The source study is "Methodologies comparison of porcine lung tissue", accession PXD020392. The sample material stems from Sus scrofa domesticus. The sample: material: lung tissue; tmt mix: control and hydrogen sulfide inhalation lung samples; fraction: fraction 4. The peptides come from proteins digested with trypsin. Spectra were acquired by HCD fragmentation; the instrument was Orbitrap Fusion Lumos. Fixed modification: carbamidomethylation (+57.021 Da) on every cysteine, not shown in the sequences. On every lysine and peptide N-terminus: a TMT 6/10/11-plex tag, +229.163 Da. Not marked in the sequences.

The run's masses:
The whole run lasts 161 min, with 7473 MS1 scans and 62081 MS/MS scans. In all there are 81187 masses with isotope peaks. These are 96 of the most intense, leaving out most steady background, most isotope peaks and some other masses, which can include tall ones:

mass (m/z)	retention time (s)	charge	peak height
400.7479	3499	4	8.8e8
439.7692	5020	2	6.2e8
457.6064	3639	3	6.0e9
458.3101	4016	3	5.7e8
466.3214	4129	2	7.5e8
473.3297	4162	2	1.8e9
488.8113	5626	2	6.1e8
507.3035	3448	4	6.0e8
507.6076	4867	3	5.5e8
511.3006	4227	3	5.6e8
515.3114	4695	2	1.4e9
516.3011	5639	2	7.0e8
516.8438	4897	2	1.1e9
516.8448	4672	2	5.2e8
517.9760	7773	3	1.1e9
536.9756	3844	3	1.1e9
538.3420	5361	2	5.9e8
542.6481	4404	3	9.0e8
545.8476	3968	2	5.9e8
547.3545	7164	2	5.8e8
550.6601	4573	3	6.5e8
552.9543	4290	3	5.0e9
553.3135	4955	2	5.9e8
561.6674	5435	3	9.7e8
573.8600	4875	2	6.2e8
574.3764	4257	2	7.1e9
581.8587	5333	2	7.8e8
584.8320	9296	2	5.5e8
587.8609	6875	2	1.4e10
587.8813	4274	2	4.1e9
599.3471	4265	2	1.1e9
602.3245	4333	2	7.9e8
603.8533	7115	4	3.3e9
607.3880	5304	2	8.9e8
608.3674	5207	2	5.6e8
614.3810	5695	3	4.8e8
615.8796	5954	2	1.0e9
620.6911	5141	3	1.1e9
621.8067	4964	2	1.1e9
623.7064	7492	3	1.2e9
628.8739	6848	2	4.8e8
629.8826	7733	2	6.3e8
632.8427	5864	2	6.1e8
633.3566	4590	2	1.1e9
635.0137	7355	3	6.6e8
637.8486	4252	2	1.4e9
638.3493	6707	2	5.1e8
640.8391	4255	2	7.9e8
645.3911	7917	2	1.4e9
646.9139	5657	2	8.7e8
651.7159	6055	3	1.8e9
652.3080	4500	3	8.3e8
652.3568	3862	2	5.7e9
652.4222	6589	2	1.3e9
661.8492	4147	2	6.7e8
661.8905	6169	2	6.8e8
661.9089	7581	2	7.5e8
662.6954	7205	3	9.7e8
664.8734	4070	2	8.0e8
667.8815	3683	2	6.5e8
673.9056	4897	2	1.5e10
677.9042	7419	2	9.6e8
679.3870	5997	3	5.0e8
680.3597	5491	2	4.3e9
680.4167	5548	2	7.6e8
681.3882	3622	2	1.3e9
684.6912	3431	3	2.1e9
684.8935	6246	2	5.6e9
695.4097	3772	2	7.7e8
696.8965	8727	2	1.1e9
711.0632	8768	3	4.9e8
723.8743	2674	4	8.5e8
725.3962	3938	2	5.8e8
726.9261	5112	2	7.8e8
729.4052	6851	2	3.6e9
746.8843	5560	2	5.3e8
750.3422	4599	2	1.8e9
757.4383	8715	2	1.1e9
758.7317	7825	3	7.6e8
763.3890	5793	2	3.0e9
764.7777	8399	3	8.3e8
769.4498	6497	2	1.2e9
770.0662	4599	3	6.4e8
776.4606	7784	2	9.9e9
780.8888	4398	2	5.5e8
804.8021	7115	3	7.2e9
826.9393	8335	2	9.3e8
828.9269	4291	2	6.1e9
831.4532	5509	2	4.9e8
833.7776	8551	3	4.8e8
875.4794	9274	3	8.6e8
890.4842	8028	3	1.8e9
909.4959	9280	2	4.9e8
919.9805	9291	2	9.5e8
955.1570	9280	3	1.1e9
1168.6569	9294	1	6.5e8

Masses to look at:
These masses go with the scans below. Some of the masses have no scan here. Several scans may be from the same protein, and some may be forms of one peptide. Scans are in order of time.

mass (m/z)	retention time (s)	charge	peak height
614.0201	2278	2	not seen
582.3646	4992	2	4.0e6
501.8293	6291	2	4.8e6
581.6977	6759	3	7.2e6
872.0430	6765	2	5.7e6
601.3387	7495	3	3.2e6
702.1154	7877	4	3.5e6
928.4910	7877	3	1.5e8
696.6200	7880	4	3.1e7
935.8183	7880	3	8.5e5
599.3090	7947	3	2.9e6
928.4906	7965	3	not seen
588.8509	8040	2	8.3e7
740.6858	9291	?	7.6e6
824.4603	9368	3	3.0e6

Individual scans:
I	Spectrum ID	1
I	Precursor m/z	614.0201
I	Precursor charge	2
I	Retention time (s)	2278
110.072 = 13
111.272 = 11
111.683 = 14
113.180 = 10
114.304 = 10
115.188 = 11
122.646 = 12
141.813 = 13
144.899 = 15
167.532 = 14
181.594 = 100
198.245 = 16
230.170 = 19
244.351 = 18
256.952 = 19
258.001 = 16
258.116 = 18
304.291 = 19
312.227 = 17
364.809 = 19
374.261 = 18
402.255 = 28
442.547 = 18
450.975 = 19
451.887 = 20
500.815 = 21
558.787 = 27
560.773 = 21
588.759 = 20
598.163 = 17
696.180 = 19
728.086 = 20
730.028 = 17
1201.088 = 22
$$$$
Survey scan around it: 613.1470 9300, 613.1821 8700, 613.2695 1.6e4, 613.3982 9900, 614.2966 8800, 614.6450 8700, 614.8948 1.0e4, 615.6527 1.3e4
Peaks accounted for: no assignments
Peptide matches: no reliable match

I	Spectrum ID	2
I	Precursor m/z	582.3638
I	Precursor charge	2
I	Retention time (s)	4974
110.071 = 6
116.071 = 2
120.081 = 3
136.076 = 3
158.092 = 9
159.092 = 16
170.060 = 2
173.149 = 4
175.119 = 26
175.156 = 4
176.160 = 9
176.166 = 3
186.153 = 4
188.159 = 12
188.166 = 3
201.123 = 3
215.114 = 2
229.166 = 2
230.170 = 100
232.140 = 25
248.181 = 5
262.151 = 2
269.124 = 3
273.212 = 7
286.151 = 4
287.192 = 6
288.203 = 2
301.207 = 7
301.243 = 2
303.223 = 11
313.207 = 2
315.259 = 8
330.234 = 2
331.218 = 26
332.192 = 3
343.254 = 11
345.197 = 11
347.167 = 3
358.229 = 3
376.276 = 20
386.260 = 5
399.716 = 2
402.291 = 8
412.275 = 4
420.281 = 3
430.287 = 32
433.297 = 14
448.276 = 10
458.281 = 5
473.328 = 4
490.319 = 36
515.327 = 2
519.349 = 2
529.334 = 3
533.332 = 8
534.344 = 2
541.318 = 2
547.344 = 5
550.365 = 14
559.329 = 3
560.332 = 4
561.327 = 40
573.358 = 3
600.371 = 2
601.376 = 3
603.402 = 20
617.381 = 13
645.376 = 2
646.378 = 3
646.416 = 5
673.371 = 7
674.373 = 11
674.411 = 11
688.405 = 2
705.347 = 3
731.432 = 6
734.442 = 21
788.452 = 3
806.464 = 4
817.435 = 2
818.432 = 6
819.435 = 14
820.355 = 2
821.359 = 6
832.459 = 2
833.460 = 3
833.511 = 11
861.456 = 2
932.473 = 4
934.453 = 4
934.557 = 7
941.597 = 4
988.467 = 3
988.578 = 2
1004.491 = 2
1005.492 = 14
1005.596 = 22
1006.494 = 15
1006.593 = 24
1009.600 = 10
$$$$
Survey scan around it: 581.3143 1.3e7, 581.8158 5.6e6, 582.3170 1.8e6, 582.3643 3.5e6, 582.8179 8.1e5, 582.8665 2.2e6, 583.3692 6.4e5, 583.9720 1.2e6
Peaks accounted for:
m/z 376.276: y1+
m/z 433.297: y2+
m/z 490.319: y3+
m/z 603.402: y4+
m/z 734.442: y5+
m/z 833.511: y6+
m/z 331.218: b1+
m/z 430.287: b2+
m/z 561.327: b3+
m/z 674.411: b4+
m/z 731.432: b5+
m/z 788.452: b6+
m/z 412.275: b2-H2O+
m/z 303.223: a1+
m/z 402.291: a2+
m/z 533.332: a3+
m/z 646.416: a4+
m/z 573.358: precursor-H2O++
m/z 230.170: intact tag
Peptide matches:
1. TVMIGGK, probability 0.99
Protein: Alpha-1,4 glucan phosphorylase (PYGB, A0A5G2QWP3)

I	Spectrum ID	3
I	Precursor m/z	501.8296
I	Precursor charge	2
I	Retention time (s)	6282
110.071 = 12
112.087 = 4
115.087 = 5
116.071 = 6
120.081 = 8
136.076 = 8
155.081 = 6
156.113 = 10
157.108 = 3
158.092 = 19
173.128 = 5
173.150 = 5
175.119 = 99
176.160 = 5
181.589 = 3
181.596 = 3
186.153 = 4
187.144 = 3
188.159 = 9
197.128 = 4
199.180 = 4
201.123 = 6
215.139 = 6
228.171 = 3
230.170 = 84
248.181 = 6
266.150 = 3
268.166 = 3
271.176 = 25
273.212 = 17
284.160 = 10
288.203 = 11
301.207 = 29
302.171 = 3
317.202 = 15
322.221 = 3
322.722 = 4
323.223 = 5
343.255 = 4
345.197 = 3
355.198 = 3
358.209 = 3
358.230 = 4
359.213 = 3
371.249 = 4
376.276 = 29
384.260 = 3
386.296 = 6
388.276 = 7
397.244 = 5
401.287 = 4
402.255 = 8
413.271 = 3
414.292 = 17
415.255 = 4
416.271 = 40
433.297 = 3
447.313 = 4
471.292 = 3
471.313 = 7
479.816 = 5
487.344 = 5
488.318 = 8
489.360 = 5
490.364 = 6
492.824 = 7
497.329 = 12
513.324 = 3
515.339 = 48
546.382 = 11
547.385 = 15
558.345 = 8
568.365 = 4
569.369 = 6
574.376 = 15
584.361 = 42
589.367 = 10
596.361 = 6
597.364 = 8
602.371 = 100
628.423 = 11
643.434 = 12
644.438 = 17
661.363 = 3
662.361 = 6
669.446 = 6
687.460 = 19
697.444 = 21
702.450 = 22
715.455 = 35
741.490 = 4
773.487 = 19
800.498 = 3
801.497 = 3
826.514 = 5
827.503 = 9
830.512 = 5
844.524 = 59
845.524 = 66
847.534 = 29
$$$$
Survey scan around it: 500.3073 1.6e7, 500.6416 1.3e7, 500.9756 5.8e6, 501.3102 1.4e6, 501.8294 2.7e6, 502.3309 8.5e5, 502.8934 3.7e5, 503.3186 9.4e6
Peaks accounted for:
m/z 175.119: y1+
m/z 288.203: y2+
m/z 401.287: y3+
m/z 488.318: y4+
m/z 589.367: y5+
m/z 702.450: y6+
m/z 301.207: b1+
m/z 414.292: b2+
m/z 515.339: b3+
m/z 602.371: b4+
m/z 715.455: b5+
m/z 157.108: y1-H2O+
m/z 158.092: y1-NH3+
m/z 271.176: y2-NH3+
m/z 384.260: y3-NH3+
m/z 471.292: y4-NH3+
m/z 497.329: b3-H2O+
m/z 584.361: b4-H2O+
m/z 697.444: b5-H2O+
m/z 273.212: a1+
m/z 386.296: a2+
m/z 487.344: a3+
m/z 574.376: a4+
m/z 687.460: a5+
m/z 492.824: precursor-H2O++
m/z 173.128: int SI-CO
m/z 187.144: int LT-CO
m/z 197.128: int LT-H2O
m/z 201.123: int SI
m/z 215.139: int LT
m/z 284.160: int LTS-H2O
m/z 302.171: int LTS
m/z 415.255: int LTSI
m/z 112.087: immonium R-NH3
m/z 230.170: intact tag
Peptide matches:
1. ALTSILR, probability 0.75
2. ALTSLLR, probability 0.10
3. AITSLLR, probability 0.10
The I/L forms fit the peaks equally well.
Protein: Mitochondrial 2-oxoglutarate/malate carrier protein (SLC25A11, F1RFX9)

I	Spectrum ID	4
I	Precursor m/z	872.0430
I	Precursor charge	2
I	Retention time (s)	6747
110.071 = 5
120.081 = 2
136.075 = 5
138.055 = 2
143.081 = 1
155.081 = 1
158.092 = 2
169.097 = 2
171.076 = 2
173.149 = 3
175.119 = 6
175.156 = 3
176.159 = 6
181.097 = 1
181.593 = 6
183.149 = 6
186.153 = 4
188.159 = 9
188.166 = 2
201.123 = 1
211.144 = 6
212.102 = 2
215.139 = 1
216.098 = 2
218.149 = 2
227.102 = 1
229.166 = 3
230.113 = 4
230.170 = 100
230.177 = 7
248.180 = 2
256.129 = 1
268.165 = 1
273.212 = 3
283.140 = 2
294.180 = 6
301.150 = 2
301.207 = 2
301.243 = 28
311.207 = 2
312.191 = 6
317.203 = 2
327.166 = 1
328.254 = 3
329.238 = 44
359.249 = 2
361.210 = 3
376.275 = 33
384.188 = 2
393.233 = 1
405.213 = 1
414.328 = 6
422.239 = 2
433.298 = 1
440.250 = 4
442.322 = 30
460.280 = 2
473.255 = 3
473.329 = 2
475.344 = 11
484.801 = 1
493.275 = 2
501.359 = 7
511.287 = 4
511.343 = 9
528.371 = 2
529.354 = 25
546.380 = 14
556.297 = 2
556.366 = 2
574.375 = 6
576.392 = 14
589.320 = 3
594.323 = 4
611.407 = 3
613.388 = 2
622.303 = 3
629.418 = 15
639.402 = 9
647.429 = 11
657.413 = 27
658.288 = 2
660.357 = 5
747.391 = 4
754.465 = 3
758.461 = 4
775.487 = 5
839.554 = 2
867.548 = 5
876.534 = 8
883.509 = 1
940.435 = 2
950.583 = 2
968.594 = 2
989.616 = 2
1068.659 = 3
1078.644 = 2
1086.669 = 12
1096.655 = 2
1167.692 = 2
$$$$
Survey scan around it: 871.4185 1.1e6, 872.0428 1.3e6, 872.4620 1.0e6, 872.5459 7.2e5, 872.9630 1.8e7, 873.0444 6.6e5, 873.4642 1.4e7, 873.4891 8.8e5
Peaks accounted for:
m/z 376.275: y1+
m/z 475.344: y2+
m/z 576.392: y3+
m/z 647.429: y4+
m/z 775.487: y5+
m/z 876.534: y6+
m/z 989.616: y7+
m/z 1086.669: y8+
m/z 329.238: b1+
m/z 442.322: b2+
m/z 529.354: b3+
m/z 657.413: b4+
m/z 754.465: b5+
m/z 867.548: b6+
m/z 968.594: b7+
m/z 1096.655: b8+
m/z 1167.692: b9+
m/z 359.249: y1-NH3+
m/z 629.418: y4-H2O+
m/z 758.461: y5-NH3+
m/z 1068.659: y8-H2O+
m/z 511.343: b3-H2O+
m/z 639.402: b4-H2O+
m/z 950.583: b7-H2O+
m/z 1078.644: b8-H2O+
m/z 301.243: a1+
m/z 414.328: a2+
m/z 501.359: a3+
m/z 839.554: a6+
m/z 183.149: int PL-CO
m/z 201.123: int LS
m/z 211.144: int PL
m/z 212.102: int TQ-H2O
m/z 215.139: int LT
m/z 216.098: int SQ
m/z 230.113: int TQ
m/z 283.140: int TQA-H2O
m/z 294.180: int PLT-H2O
m/z 301.150: int TQA
m/z 312.191: int PLT
m/z 440.250: int QPLT
m/z 511.287: int PLTQA
m/z 230.170: intact tag
Peptide matches:
1. VLSQPLTQATVK, probability 0.99
Protein: Dolichyl-diphosphooligosaccharide--protein glycosyltransferase subunit 2 (RPN2, Q9GL01)

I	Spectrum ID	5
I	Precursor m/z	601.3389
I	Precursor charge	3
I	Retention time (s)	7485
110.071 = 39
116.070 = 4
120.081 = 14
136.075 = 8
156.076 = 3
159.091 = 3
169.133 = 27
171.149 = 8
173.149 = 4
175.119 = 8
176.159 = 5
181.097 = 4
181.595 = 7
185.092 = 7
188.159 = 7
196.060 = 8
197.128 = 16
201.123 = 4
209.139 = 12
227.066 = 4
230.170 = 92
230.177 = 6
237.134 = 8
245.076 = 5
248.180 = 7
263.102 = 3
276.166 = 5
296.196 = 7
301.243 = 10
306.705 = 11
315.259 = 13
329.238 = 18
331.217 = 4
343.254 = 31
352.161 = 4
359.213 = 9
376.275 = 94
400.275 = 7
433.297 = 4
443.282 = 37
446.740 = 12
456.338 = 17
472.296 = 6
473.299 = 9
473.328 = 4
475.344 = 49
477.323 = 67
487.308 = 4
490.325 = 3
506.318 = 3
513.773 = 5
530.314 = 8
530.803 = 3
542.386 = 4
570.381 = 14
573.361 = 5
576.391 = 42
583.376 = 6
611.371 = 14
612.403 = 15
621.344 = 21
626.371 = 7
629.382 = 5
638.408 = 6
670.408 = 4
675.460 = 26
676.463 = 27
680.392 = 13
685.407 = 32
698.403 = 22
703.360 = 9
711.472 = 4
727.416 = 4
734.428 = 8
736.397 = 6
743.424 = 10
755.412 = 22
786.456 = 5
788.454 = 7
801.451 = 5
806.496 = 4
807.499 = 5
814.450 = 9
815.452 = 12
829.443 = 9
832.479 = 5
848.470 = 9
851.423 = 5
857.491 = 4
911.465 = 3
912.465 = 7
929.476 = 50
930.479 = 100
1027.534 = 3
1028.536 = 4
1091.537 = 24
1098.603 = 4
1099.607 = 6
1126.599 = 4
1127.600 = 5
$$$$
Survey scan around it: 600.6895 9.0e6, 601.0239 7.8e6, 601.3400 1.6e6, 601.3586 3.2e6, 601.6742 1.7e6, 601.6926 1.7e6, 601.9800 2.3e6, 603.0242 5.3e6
Peaks accounted for:
m/z 376.275: y1+
m/z 475.344: y2+
m/z 612.403: y3+
m/z 306.705: y3++
m/z 711.472: y4+
m/z 329.238: b1+
m/z 443.282: b2+
m/z 611.371: b4+
m/z 698.403: b5+
m/z 829.443: b6+
m/z 1091.537: b8+
m/z 680.392: b5-H2O+
m/z 301.243: a1+
m/z 583.376: a4+
m/z 670.408: a5+
m/z 801.451: a6+
m/z 352.161: int DVH
m/z 110.071: immonium H
m/z 120.081: immonium F
m/z 230.170: intact tag
Peptide matches:
1. VNPASMFDVHVK, probability 0.99
Protein: Alpha-1,4 glucan phosphorylase (PYGB, A0A5G2QWP3)
Probably co-isolated: LLNDEDPVVVTK (3+, m/z 600.69): b2+ 456.338, y2+ 477.323, b3+ 570.381, y3+ 576.391, y4+ 675.460, b4+ 685.407, b5+ 814.450, b6+ 929.476

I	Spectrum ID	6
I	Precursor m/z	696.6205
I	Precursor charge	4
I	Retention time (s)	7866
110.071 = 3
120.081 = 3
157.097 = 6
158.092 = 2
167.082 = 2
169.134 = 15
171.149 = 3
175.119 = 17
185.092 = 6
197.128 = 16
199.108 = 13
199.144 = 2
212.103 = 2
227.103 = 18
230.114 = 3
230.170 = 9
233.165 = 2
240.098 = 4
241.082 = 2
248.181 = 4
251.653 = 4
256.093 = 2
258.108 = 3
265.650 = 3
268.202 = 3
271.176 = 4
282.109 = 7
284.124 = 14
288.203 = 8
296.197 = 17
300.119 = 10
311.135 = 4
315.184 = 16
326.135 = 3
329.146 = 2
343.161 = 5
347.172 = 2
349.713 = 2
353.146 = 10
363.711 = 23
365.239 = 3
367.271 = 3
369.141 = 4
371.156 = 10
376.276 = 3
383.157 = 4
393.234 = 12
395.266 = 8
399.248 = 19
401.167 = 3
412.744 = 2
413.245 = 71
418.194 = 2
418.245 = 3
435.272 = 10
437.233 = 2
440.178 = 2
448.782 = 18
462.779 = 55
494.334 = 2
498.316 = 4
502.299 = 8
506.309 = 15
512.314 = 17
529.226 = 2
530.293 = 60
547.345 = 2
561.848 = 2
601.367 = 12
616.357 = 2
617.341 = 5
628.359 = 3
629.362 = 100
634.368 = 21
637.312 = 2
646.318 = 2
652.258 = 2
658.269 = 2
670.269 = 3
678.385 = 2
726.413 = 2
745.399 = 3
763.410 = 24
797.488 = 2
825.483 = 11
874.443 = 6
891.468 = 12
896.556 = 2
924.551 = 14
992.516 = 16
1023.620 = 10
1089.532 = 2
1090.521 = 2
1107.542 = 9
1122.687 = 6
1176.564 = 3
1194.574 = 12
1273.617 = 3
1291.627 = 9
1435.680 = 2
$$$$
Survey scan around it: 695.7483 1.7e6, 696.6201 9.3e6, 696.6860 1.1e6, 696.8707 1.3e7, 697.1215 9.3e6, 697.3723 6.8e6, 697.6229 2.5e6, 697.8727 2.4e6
Peaks accounted for:
m/z 175.119: y1+
m/z 288.203: y2+
m/z 435.272: y3+
m/z 506.309: y4+
m/z 634.368: y5+
m/z 763.410: y6+
m/z 891.468: y7+
m/z 992.516: y8+
m/z 1107.542: y9+
m/z 1194.574: y10+
m/z 1291.627: y11+
m/z 646.318: y11++
m/z 1435.680: y13+
m/z 393.234: b1+
m/z 530.293: b2+
m/z 265.650: b2++
m/z 629.362: b3+
m/z 315.184: b3++
m/z 726.413: b4+
m/z 363.711: b4++
m/z 825.483: b5+
m/z 413.245: b5++
m/z 924.551: b6+
m/z 462.779: b6++
m/z 1023.620: b7+
m/z 512.314: b7++
m/z 1122.687: b8+
m/z 561.848: b8++
m/z 158.092: y1-NH3+
m/z 271.176: y2-NH3+
m/z 418.245: y3-NH3+
m/z 617.341: y5-NH3+
m/z 745.399: y6-H2O+
m/z 874.443: y7-NH3+
m/z 437.233: y7-H2O++
m/z 1089.532: y9-H2O+
m/z 1090.521: y9-NH3+
m/z 1176.564: y10-H2O+
m/z 1273.617: y11-H2O+
m/z 637.312: y11-H2O++
m/z 365.239: a1+
m/z 502.299: a2+
m/z 601.367: a3+
m/z 797.488: a5+
m/z 896.556: a6+
m/z 157.097: int SP-CO
m/z 167.082: int SP-H2O
m/z 169.134: int VP-CO
m/z 171.149: int VV-CO
m/z 185.092: int SP
m/z 197.128: int VP
m/z 199.108: int PE-CO
m/z 199.144: int VV
m/z 212.103: int TQ-H2O
m/z 227.103: int PE
m/z 230.114: int TQ
m/z 240.098: int QE-H2O
m/z 258.108: int QE
m/z 282.109: int PSD-H2O
m/z 284.124: int PEG
m/z 296.197: int VPV
m/z 300.119: int PSD
m/z 311.135: int EQA-H2O
m/z 329.146: int EQA
m/z 347.172: int QAF
m/z 371.156: int PEGS
m/z 395.266: int VPVV
m/z 401.167: int PSDT
m/z 494.334: int PVVVV
m/z 529.226: int PSDTQ
m/z 658.269: int PSDTQE
m/z 110.071: immonium H
m/z 120.081: immonium F
m/z 230.170: intact tag
Peptide matches:
1. YHVPVVVVPEGSPSDTQEQAFLR, probability 0.99
Protein: Dolichyl-diphosphooligosaccharide--protein glycosyltransferase subunit 2 (RPN2, Q9GL01)

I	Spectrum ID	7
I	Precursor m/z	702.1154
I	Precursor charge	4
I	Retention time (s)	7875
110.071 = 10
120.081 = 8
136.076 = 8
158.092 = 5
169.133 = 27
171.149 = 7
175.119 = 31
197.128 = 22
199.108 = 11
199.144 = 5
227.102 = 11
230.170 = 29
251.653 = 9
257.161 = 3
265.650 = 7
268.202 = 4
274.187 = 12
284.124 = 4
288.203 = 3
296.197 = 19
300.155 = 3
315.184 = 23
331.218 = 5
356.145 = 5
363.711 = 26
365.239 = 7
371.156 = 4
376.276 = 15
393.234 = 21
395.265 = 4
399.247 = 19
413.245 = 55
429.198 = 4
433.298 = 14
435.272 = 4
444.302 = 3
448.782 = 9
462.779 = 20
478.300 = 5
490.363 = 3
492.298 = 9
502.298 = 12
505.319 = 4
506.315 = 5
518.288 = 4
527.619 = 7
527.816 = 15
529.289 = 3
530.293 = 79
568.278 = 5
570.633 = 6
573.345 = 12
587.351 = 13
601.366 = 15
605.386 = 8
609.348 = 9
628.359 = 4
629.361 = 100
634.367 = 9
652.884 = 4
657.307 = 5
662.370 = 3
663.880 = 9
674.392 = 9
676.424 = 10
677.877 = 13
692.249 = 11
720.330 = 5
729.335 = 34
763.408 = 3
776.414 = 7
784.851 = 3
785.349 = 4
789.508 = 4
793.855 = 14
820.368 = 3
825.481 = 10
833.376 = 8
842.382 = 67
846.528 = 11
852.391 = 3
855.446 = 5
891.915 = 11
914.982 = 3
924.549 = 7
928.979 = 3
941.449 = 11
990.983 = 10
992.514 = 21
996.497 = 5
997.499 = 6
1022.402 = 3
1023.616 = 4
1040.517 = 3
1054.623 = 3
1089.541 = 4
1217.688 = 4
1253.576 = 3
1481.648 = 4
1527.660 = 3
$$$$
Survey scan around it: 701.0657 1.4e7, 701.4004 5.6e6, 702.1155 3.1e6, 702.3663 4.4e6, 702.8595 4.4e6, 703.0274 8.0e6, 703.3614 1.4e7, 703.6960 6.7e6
Against scan 6, this peptide measures about 21.98 Da heavier. The peaks in common include scan 6's b6++, b7+, y1+, y2+, y3+, y5+, y6+ and y8+. Shifted by that mass, divided by the ion's charge: scan 6's y11++ to 657.307.
Peaks accounted for:
m/z 175.119: y1+
m/z 288.203: y2+
m/z 435.272: y3+
m/z 634.367: y5+
m/z 763.408: y6+
m/z 992.514: y8+
m/z 657.307: y11++
m/z 729.335: y13++
m/z 793.855: y14++
m/z 842.382: y15++
m/z 891.915: y16++
m/z 941.449: y17++
m/z 990.983: y18++
m/z 1040.517: y19++
m/z 393.234: b1+
m/z 530.293: b2+
m/z 265.650: b2++
m/z 629.361: b3+
m/z 315.184: b3++
m/z 363.711: b4++
m/z 825.481: b5+
m/z 413.245: b5++
m/z 924.549: b6+
m/z 462.779: b6++
m/z 1023.616: b7+
m/z 158.092: y1-NH3+
m/z 720.330: y13-H2O++
m/z 784.851: y14-H2O++
m/z 785.349: y14-NH3++
m/z 833.376: y15-H2O++
m/z 365.239: a1+
m/z 502.298: a2+
m/z 601.366: a3+
m/z 169.133: int VP-CO
m/z 171.149: int VV-CO
m/z 197.128: int VP
m/z 199.108: int PE-CO
m/z 199.144: int VV
m/z 227.102: int PE
m/z 284.124: int PEG
m/z 296.197: int VPV
m/z 371.156: int PEGS
m/z 395.265: int VPVV
m/z 110.071: immonium H
m/z 120.081: immonium F
m/z 136.076: immonium Y
m/z 230.170: intact tag
Peptide matches:
1. YHVPVVVVPEGSPSDTQEQAFLR, carrying a sodium ion in place of a proton (+21.982 Da) at an undetermined site, probability 0.90
Protein: Dolichyl-diphosphooligosaccharide--protein glycosyltransferase subunit 2 (RPN2, Q9GL01)

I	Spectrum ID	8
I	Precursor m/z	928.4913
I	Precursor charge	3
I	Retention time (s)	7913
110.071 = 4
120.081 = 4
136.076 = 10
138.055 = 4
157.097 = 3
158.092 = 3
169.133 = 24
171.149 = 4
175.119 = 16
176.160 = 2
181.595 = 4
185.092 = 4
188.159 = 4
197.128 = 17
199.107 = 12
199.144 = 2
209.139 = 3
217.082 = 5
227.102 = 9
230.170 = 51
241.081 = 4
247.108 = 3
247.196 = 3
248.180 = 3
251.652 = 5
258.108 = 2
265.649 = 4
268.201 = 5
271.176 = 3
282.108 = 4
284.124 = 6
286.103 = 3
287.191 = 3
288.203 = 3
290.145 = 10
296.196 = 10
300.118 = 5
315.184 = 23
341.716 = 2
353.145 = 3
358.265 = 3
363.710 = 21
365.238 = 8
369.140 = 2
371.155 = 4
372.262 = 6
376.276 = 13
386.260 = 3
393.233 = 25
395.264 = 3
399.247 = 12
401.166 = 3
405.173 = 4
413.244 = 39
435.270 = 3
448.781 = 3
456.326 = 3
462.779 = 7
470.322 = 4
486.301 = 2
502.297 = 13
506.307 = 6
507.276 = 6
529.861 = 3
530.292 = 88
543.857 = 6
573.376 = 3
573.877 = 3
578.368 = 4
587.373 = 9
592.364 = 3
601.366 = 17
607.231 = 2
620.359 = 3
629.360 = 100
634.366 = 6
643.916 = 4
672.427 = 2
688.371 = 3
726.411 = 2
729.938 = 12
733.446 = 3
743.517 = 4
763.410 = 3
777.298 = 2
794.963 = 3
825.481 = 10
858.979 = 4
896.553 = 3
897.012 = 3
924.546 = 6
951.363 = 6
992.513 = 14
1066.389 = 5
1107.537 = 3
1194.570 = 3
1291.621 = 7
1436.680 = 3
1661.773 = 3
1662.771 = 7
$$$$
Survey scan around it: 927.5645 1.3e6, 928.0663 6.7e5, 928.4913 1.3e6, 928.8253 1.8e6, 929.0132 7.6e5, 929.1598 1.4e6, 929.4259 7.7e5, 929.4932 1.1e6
Same neutral mass as scan 6, in a different charge state. The peaks in common include scan 6's y3+, y4+, y5+, y6+, y8+, y9+, y10+ and y11+.
Peaks accounted for:
m/z 175.119: y1+
m/z 288.203: y2+
m/z 435.270: y3+
m/z 506.307: y4+
m/z 634.366: y5+
m/z 763.410: y6+
m/z 992.513: y8+
m/z 1107.537: y9+
m/z 1194.570: y10+
m/z 1291.621: y11+
m/z 1661.773: y15+
m/z 393.233: b1+
m/z 530.292: b2+
m/z 265.649: b2++
m/z 629.360: b3+
m/z 315.184: b3++
m/z 726.411: b4+
m/z 363.710: b4++
m/z 825.481: b5+
m/z 413.244: b5++
m/z 924.546: b6+
m/z 462.779: b6++
m/z 158.092: y1-NH3+
m/z 271.176: y2-NH3+
m/z 365.238: a1+
m/z 502.297: a2+
m/z 601.366: a3+
m/z 896.553: a6+
m/z 157.097: int SP-CO
m/z 169.133: int VP-CO
m/z 171.149: int VV-CO
m/z 185.092: int SP
m/z 197.128: int VP
m/z 199.107: int PE-CO
m/z 199.144: int VV
m/z 217.082: int DT
m/z 227.102: int PE
m/z 258.108: int QE
m/z 282.108: int PSD-H2O
m/z 284.124: int PEG
m/z 296.196: int VPV
m/z 300.118: int PSD
m/z 371.155: int PEGS
m/z 395.264: int VPVV
m/z 401.166: int PSDT
m/z 110.071: immonium H
m/z 120.081: immonium F
m/z 136.076: immonium Y
m/z 230.170: intact tag
Peptide matches:
1. YHVPVVVVPEGSPSDTQEQAFLR, probability 0.99
Protein: Dolichyl-diphosphooligosaccharide--protein glycosyltransferase subunit 2 (RPN2, Q9GL01)

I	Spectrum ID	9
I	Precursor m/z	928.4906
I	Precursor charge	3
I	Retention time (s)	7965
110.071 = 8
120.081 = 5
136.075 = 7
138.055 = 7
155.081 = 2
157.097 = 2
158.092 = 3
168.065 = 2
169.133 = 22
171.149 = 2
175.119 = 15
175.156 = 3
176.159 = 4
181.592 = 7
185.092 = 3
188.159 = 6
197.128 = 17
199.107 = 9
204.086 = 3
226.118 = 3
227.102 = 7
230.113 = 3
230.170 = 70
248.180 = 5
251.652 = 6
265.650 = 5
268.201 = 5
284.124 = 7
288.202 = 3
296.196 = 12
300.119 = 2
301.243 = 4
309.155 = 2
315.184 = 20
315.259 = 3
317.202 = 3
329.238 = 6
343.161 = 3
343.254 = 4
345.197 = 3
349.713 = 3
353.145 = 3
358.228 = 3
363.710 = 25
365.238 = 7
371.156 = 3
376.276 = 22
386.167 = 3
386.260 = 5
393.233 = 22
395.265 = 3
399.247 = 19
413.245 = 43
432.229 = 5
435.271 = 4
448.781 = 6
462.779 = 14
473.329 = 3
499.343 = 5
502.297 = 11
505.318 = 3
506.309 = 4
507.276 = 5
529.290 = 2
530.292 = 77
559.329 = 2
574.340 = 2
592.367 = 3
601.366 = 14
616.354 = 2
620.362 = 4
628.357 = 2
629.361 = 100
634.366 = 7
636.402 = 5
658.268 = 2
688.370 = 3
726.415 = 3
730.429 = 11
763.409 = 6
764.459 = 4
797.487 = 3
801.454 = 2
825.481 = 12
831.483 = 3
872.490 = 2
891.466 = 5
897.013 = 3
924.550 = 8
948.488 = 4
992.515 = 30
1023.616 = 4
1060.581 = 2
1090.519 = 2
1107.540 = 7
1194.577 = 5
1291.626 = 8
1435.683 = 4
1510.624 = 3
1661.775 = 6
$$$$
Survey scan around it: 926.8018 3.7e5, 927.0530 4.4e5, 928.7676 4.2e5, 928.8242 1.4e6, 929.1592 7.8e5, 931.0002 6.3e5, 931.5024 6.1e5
Same precursor as scan 8. The peaks in common include scan 8's y4+, y5+, y6+, y8+, y9+, y10+, y11+ and y15+.
Peaks accounted for:
m/z 175.119: y1+
m/z 288.202: y2+
m/z 435.271: y3+
m/z 506.309: y4+
m/z 634.366: y5+
m/z 763.409: y6+
m/z 891.466: y7+
m/z 992.515: y8+
m/z 1107.540: y9+
m/z 1194.577: y10+
m/z 1291.626: y11+
m/z 1435.683: y13+
m/z 1661.775: y15+
m/z 393.233: b1+
m/z 530.292: b2+
m/z 265.650: b2++
m/z 629.361: b3+
m/z 315.184: b3++
m/z 726.415: b4+
m/z 363.710: b4++
m/z 825.481: b5+
m/z 413.245: b5++
m/z 924.550: b6+
m/z 462.779: b6++
m/z 1023.616: b7+
m/z 158.092: y1-NH3+
m/z 1090.519: y9-NH3+
m/z 365.238: a1+
m/z 502.297: a2+
m/z 601.366: a3+
m/z 797.487: a5+
m/z 157.097: int SP-CO
m/z 169.133: int VP-CO
m/z 185.092: int SP
m/z 197.128: int VP
m/z 199.107: int PE-CO
m/z 227.102: int PE
m/z 230.113: int TQ
m/z 284.124: int PEG
m/z 296.196: int VPV
m/z 300.119: int PSD
m/z 371.156: int PEGS
m/z 386.167: int QEQ
m/z 395.265: int VPVV
m/z 658.268: int PSDTQE
m/z 110.071: immonium H
m/z 120.081: immonium F
m/z 136.075: immonium Y
m/z 230.170: intact tag
Peptide matches:
1. YHVPVVVVPEGSPSDTQEQAFLR, probability 0.99
Protein: Dolichyl-diphosphooligosaccharide--protein glycosyltransferase subunit 2 (RPN2, Q9GL01)

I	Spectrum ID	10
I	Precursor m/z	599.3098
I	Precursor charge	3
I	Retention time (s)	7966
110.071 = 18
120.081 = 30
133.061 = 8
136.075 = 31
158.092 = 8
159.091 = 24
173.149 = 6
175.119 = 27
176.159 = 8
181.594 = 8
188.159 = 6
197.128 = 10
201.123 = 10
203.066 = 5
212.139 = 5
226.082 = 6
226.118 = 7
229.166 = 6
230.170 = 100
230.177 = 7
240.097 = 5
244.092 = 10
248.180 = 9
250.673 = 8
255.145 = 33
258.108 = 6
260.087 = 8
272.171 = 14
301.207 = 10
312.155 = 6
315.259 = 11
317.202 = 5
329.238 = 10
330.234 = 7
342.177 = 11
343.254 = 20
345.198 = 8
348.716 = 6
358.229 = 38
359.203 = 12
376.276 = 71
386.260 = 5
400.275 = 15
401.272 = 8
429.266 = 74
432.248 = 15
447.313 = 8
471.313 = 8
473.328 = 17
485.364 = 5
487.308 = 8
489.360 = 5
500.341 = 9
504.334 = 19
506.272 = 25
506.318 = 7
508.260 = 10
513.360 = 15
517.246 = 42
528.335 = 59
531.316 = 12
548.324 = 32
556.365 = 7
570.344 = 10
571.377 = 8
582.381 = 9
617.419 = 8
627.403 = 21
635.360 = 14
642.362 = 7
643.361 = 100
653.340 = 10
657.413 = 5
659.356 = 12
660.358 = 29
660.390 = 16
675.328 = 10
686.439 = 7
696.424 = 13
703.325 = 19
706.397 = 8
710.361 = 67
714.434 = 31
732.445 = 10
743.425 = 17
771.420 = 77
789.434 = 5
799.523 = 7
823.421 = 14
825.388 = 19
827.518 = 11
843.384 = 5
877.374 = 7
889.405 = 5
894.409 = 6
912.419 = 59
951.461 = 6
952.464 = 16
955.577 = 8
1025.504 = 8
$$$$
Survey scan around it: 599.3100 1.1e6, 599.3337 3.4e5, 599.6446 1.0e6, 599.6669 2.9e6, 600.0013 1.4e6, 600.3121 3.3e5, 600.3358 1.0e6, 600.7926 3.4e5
Peaks accounted for:
m/z 175.119: y1+
m/z 272.171: y2+
m/z 359.203: y3+
m/z 506.272: y4+
m/z 653.340: y5+
m/z 710.361: y6+
m/z 825.388: y7+
m/z 912.419: y8+
m/z 1025.504: y9+
m/z 358.229: b1+
m/z 429.266: b2+
m/z 528.335: b3+
m/z 643.361: b4+
m/z 771.420: b5+
m/z 158.092: y1-NH3+
m/z 255.145: y2-NH3+
m/z 342.177: y3-NH3+
m/z 894.409: y8-H2O+
m/z 675.328: y12-H2O++
m/z 330.234: a1+
m/z 401.272: a2+
m/z 500.341: a3+
m/z 743.425: a5+
m/z 201.123: int IS
m/z 203.066: int SN[Deamidated]
m/z 244.092: int DQ
m/z 260.087: int SN[Deamidated]G
m/z 120.081: immonium F
m/z 230.170: intact tag
Peptide matches:
1. QAVDQISN[Deamidated]GFFSPR, probability 0.99
Protein: Alpha-1,4 glucan phosphorylase (PYGB, A0A5G2QWP3)

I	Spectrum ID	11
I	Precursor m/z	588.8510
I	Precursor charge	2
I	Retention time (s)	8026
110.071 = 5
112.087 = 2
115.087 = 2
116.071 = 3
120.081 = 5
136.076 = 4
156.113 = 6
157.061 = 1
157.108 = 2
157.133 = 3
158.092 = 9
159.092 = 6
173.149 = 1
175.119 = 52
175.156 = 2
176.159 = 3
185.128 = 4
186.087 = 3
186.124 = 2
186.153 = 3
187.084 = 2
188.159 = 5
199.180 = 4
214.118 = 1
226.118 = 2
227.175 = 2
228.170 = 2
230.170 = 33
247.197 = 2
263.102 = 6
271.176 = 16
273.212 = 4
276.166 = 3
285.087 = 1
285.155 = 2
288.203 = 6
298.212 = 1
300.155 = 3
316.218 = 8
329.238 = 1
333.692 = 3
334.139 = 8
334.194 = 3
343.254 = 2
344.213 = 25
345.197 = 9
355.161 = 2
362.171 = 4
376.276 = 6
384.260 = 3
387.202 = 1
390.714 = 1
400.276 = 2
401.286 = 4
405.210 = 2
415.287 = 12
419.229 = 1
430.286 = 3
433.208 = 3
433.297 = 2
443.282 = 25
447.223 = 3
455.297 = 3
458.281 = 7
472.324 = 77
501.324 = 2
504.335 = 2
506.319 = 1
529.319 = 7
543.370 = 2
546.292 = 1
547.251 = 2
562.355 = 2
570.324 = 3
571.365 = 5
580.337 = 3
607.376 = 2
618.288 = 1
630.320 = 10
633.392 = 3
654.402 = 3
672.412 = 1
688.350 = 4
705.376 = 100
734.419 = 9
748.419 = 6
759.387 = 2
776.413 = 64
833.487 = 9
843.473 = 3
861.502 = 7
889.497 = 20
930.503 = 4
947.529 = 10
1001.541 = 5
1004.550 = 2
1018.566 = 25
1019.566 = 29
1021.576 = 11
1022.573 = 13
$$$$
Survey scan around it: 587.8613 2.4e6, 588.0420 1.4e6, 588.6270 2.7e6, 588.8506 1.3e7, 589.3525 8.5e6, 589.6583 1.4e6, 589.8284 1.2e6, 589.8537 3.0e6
Peaks accounted for:
m/z 175.119: y1+
m/z 288.203: y2+
m/z 401.286: y3+
m/z 472.324: y4+
m/z 734.419: y6+
m/z 833.487: y7+
m/z 344.213: b1+
m/z 443.282: b2+
m/z 705.376: b4+
m/z 776.413: b5+
m/z 889.497: b6+
m/z 157.108: y1-H2O+
m/z 158.092: y1-NH3+
m/z 271.176: y2-NH3+
m/z 384.260: y3-NH3+
m/z 455.297: y4-NH3+
m/z 570.324: y5-NH3+
m/z 688.350: b4-NH3+
m/z 759.387: b5-NH3+
m/z 316.218: a1+
m/z 415.287: a2+
m/z 562.355: a3+
m/z 748.419: a5+
m/z 861.502: a6+
m/z 580.337: precursor-NH3++
m/z 157.133: int AL-CO
m/z 185.128: int AL
m/z 199.180: int LI-CO
m/z 227.175: int LI
m/z 263.102: int FD
m/z 298.212: int ALI
m/z 300.155: int DAL
m/z 334.139: int FDA
m/z 362.171: int VFD
m/z 433.208: int VFDA
m/z 447.223: int FDAL
m/z 112.087: immonium R-NH3
m/z 120.081: immonium F
m/z 230.170: intact tag
Peptide matches:
1. NVFDALIR, probability 0.99
Protein: Mitochondrial 2-oxoglutarate/malate carrier protein (SLC25A11, F1RFX9)

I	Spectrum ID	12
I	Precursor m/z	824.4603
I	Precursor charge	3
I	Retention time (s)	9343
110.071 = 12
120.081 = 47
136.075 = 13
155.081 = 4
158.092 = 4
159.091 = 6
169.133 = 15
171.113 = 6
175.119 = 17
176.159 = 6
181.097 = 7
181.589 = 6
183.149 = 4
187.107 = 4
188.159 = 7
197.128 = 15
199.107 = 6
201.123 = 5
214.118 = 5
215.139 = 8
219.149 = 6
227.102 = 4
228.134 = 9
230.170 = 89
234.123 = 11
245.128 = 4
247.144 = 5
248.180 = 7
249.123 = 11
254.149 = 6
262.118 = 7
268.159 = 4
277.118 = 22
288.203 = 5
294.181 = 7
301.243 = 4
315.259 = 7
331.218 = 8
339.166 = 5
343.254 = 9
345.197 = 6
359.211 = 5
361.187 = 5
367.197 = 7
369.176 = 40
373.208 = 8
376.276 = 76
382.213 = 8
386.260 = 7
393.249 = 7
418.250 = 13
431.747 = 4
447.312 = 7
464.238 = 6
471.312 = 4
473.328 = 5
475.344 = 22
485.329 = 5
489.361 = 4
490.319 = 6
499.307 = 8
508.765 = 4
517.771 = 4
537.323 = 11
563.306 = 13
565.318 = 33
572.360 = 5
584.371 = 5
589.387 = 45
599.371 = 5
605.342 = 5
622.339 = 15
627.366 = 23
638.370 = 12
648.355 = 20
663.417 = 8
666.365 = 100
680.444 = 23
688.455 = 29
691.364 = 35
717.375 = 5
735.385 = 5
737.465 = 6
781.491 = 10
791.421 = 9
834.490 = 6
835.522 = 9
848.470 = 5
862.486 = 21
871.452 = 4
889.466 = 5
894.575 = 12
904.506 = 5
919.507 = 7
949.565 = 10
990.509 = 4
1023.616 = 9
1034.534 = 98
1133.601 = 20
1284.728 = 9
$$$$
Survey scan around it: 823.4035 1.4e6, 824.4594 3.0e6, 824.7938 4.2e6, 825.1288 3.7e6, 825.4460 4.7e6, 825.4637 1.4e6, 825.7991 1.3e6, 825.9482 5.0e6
Peaks accounted for:
m/z 376.276: y1+
m/z 475.344: y2+
m/z 589.387: y3+
m/z 688.455: y4+
m/z 835.522: y5+
m/z 949.565: y6+
m/z 331.218: b1+
m/z 418.250: b2+
m/z 565.318: b3+
m/z 666.365: b4+
m/z 862.486: b6+
m/z 919.507: b7+
m/z 1034.534: b8+
m/z 1133.601: b9+
m/z 572.360: y3-NH3+
m/z 648.355: b4-H2O+
m/z 537.323: a3+
m/z 638.370: a4+
m/z 834.490: a6+
m/z 169.133: int PV-CO
m/z 171.113: int TP-CO
m/z 181.097: int TP-H2O
m/z 197.128: int PV
m/z 199.107: int TP
m/z 214.118: int VN
m/z 219.149: int VF-CO
m/z 228.134: int LN
m/z 234.123: int NF-CO
m/z 247.144: int VF
m/z 249.123: int FT
m/z 254.149: int PVG
m/z 262.118: int NF
m/z 277.118: int FE
m/z 361.187: int NFV
m/z 369.176: int PVGD
m/z 120.081: immonium F
m/z 230.170: intact tag
Peptide matches:
1. TSFTPVGDVFELNFVNVK, probability 0.99
Protein: Dolichyl-diphosphooligosaccharide--protein glycosyltransferase subunit 2 (RPN2, Q9GL01)

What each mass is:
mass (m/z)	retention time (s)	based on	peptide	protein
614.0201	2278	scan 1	unknown	-
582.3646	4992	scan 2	TVMIGGK	PYGB
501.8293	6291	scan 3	ALTSILR (I or L uncertain)	SLC25A11
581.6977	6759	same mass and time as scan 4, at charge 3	VLSQPLTQATVK	RPN2
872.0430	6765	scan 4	VLSQPLTQATVK	RPN2
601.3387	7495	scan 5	VNPASMFDVHVK	PYGB
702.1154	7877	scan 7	YHVPVVVVPEGSPSDTQEQAFLR, carrying a sodium ion in place of a proton (+21.982 Da) at an undetermined site	RPN2
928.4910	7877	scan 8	YHVPVVVVPEGSPSDTQEQAFLR	RPN2
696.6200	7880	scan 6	YHVPVVVVPEGSPSDTQEQAFLR	RPN2
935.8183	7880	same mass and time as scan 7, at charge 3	YHVPVVVVPEGSPSDTQEQAFLR + a sodium ion in place of a proton (+21.982 Da) (site open)	RPN2
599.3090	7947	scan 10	QAVDQISN[Deamidated]GFFSPR	PYGB
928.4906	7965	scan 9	YHVPVVVVPEGSPSDTQEQAFLR	RPN2
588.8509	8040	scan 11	NVFDALIR	SLC25A11
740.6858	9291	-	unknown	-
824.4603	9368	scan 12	TSFTPVGDVFELNFVNVK	RPN2

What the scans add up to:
- Scans 2, 5 and 10: 3 peptides of Alpha-1,4 glucan phosphorylase (PYGB, A0A5G2QWP3). These scans cover residues 563-574, 608-614 and 746-759 of its 848 residues.
- Scans 3 and 11: 2 peptides of Mitochondrial 2-oxoglutarate/malate carrier protein (SLC25A11, F1RFX9). These scans cover residues 86-92 and 182-189 of its 333 residues.
- Scans 4, 6, 7, 8, 9 and 12: 3 peptides of Dolichyl-diphosphooligosaccharide--protein glycosyltransferase subunit 2 (RPN2, Q9GL01). These scans cover residues 268-290, 296-307 and 324-341 of its 629 residues.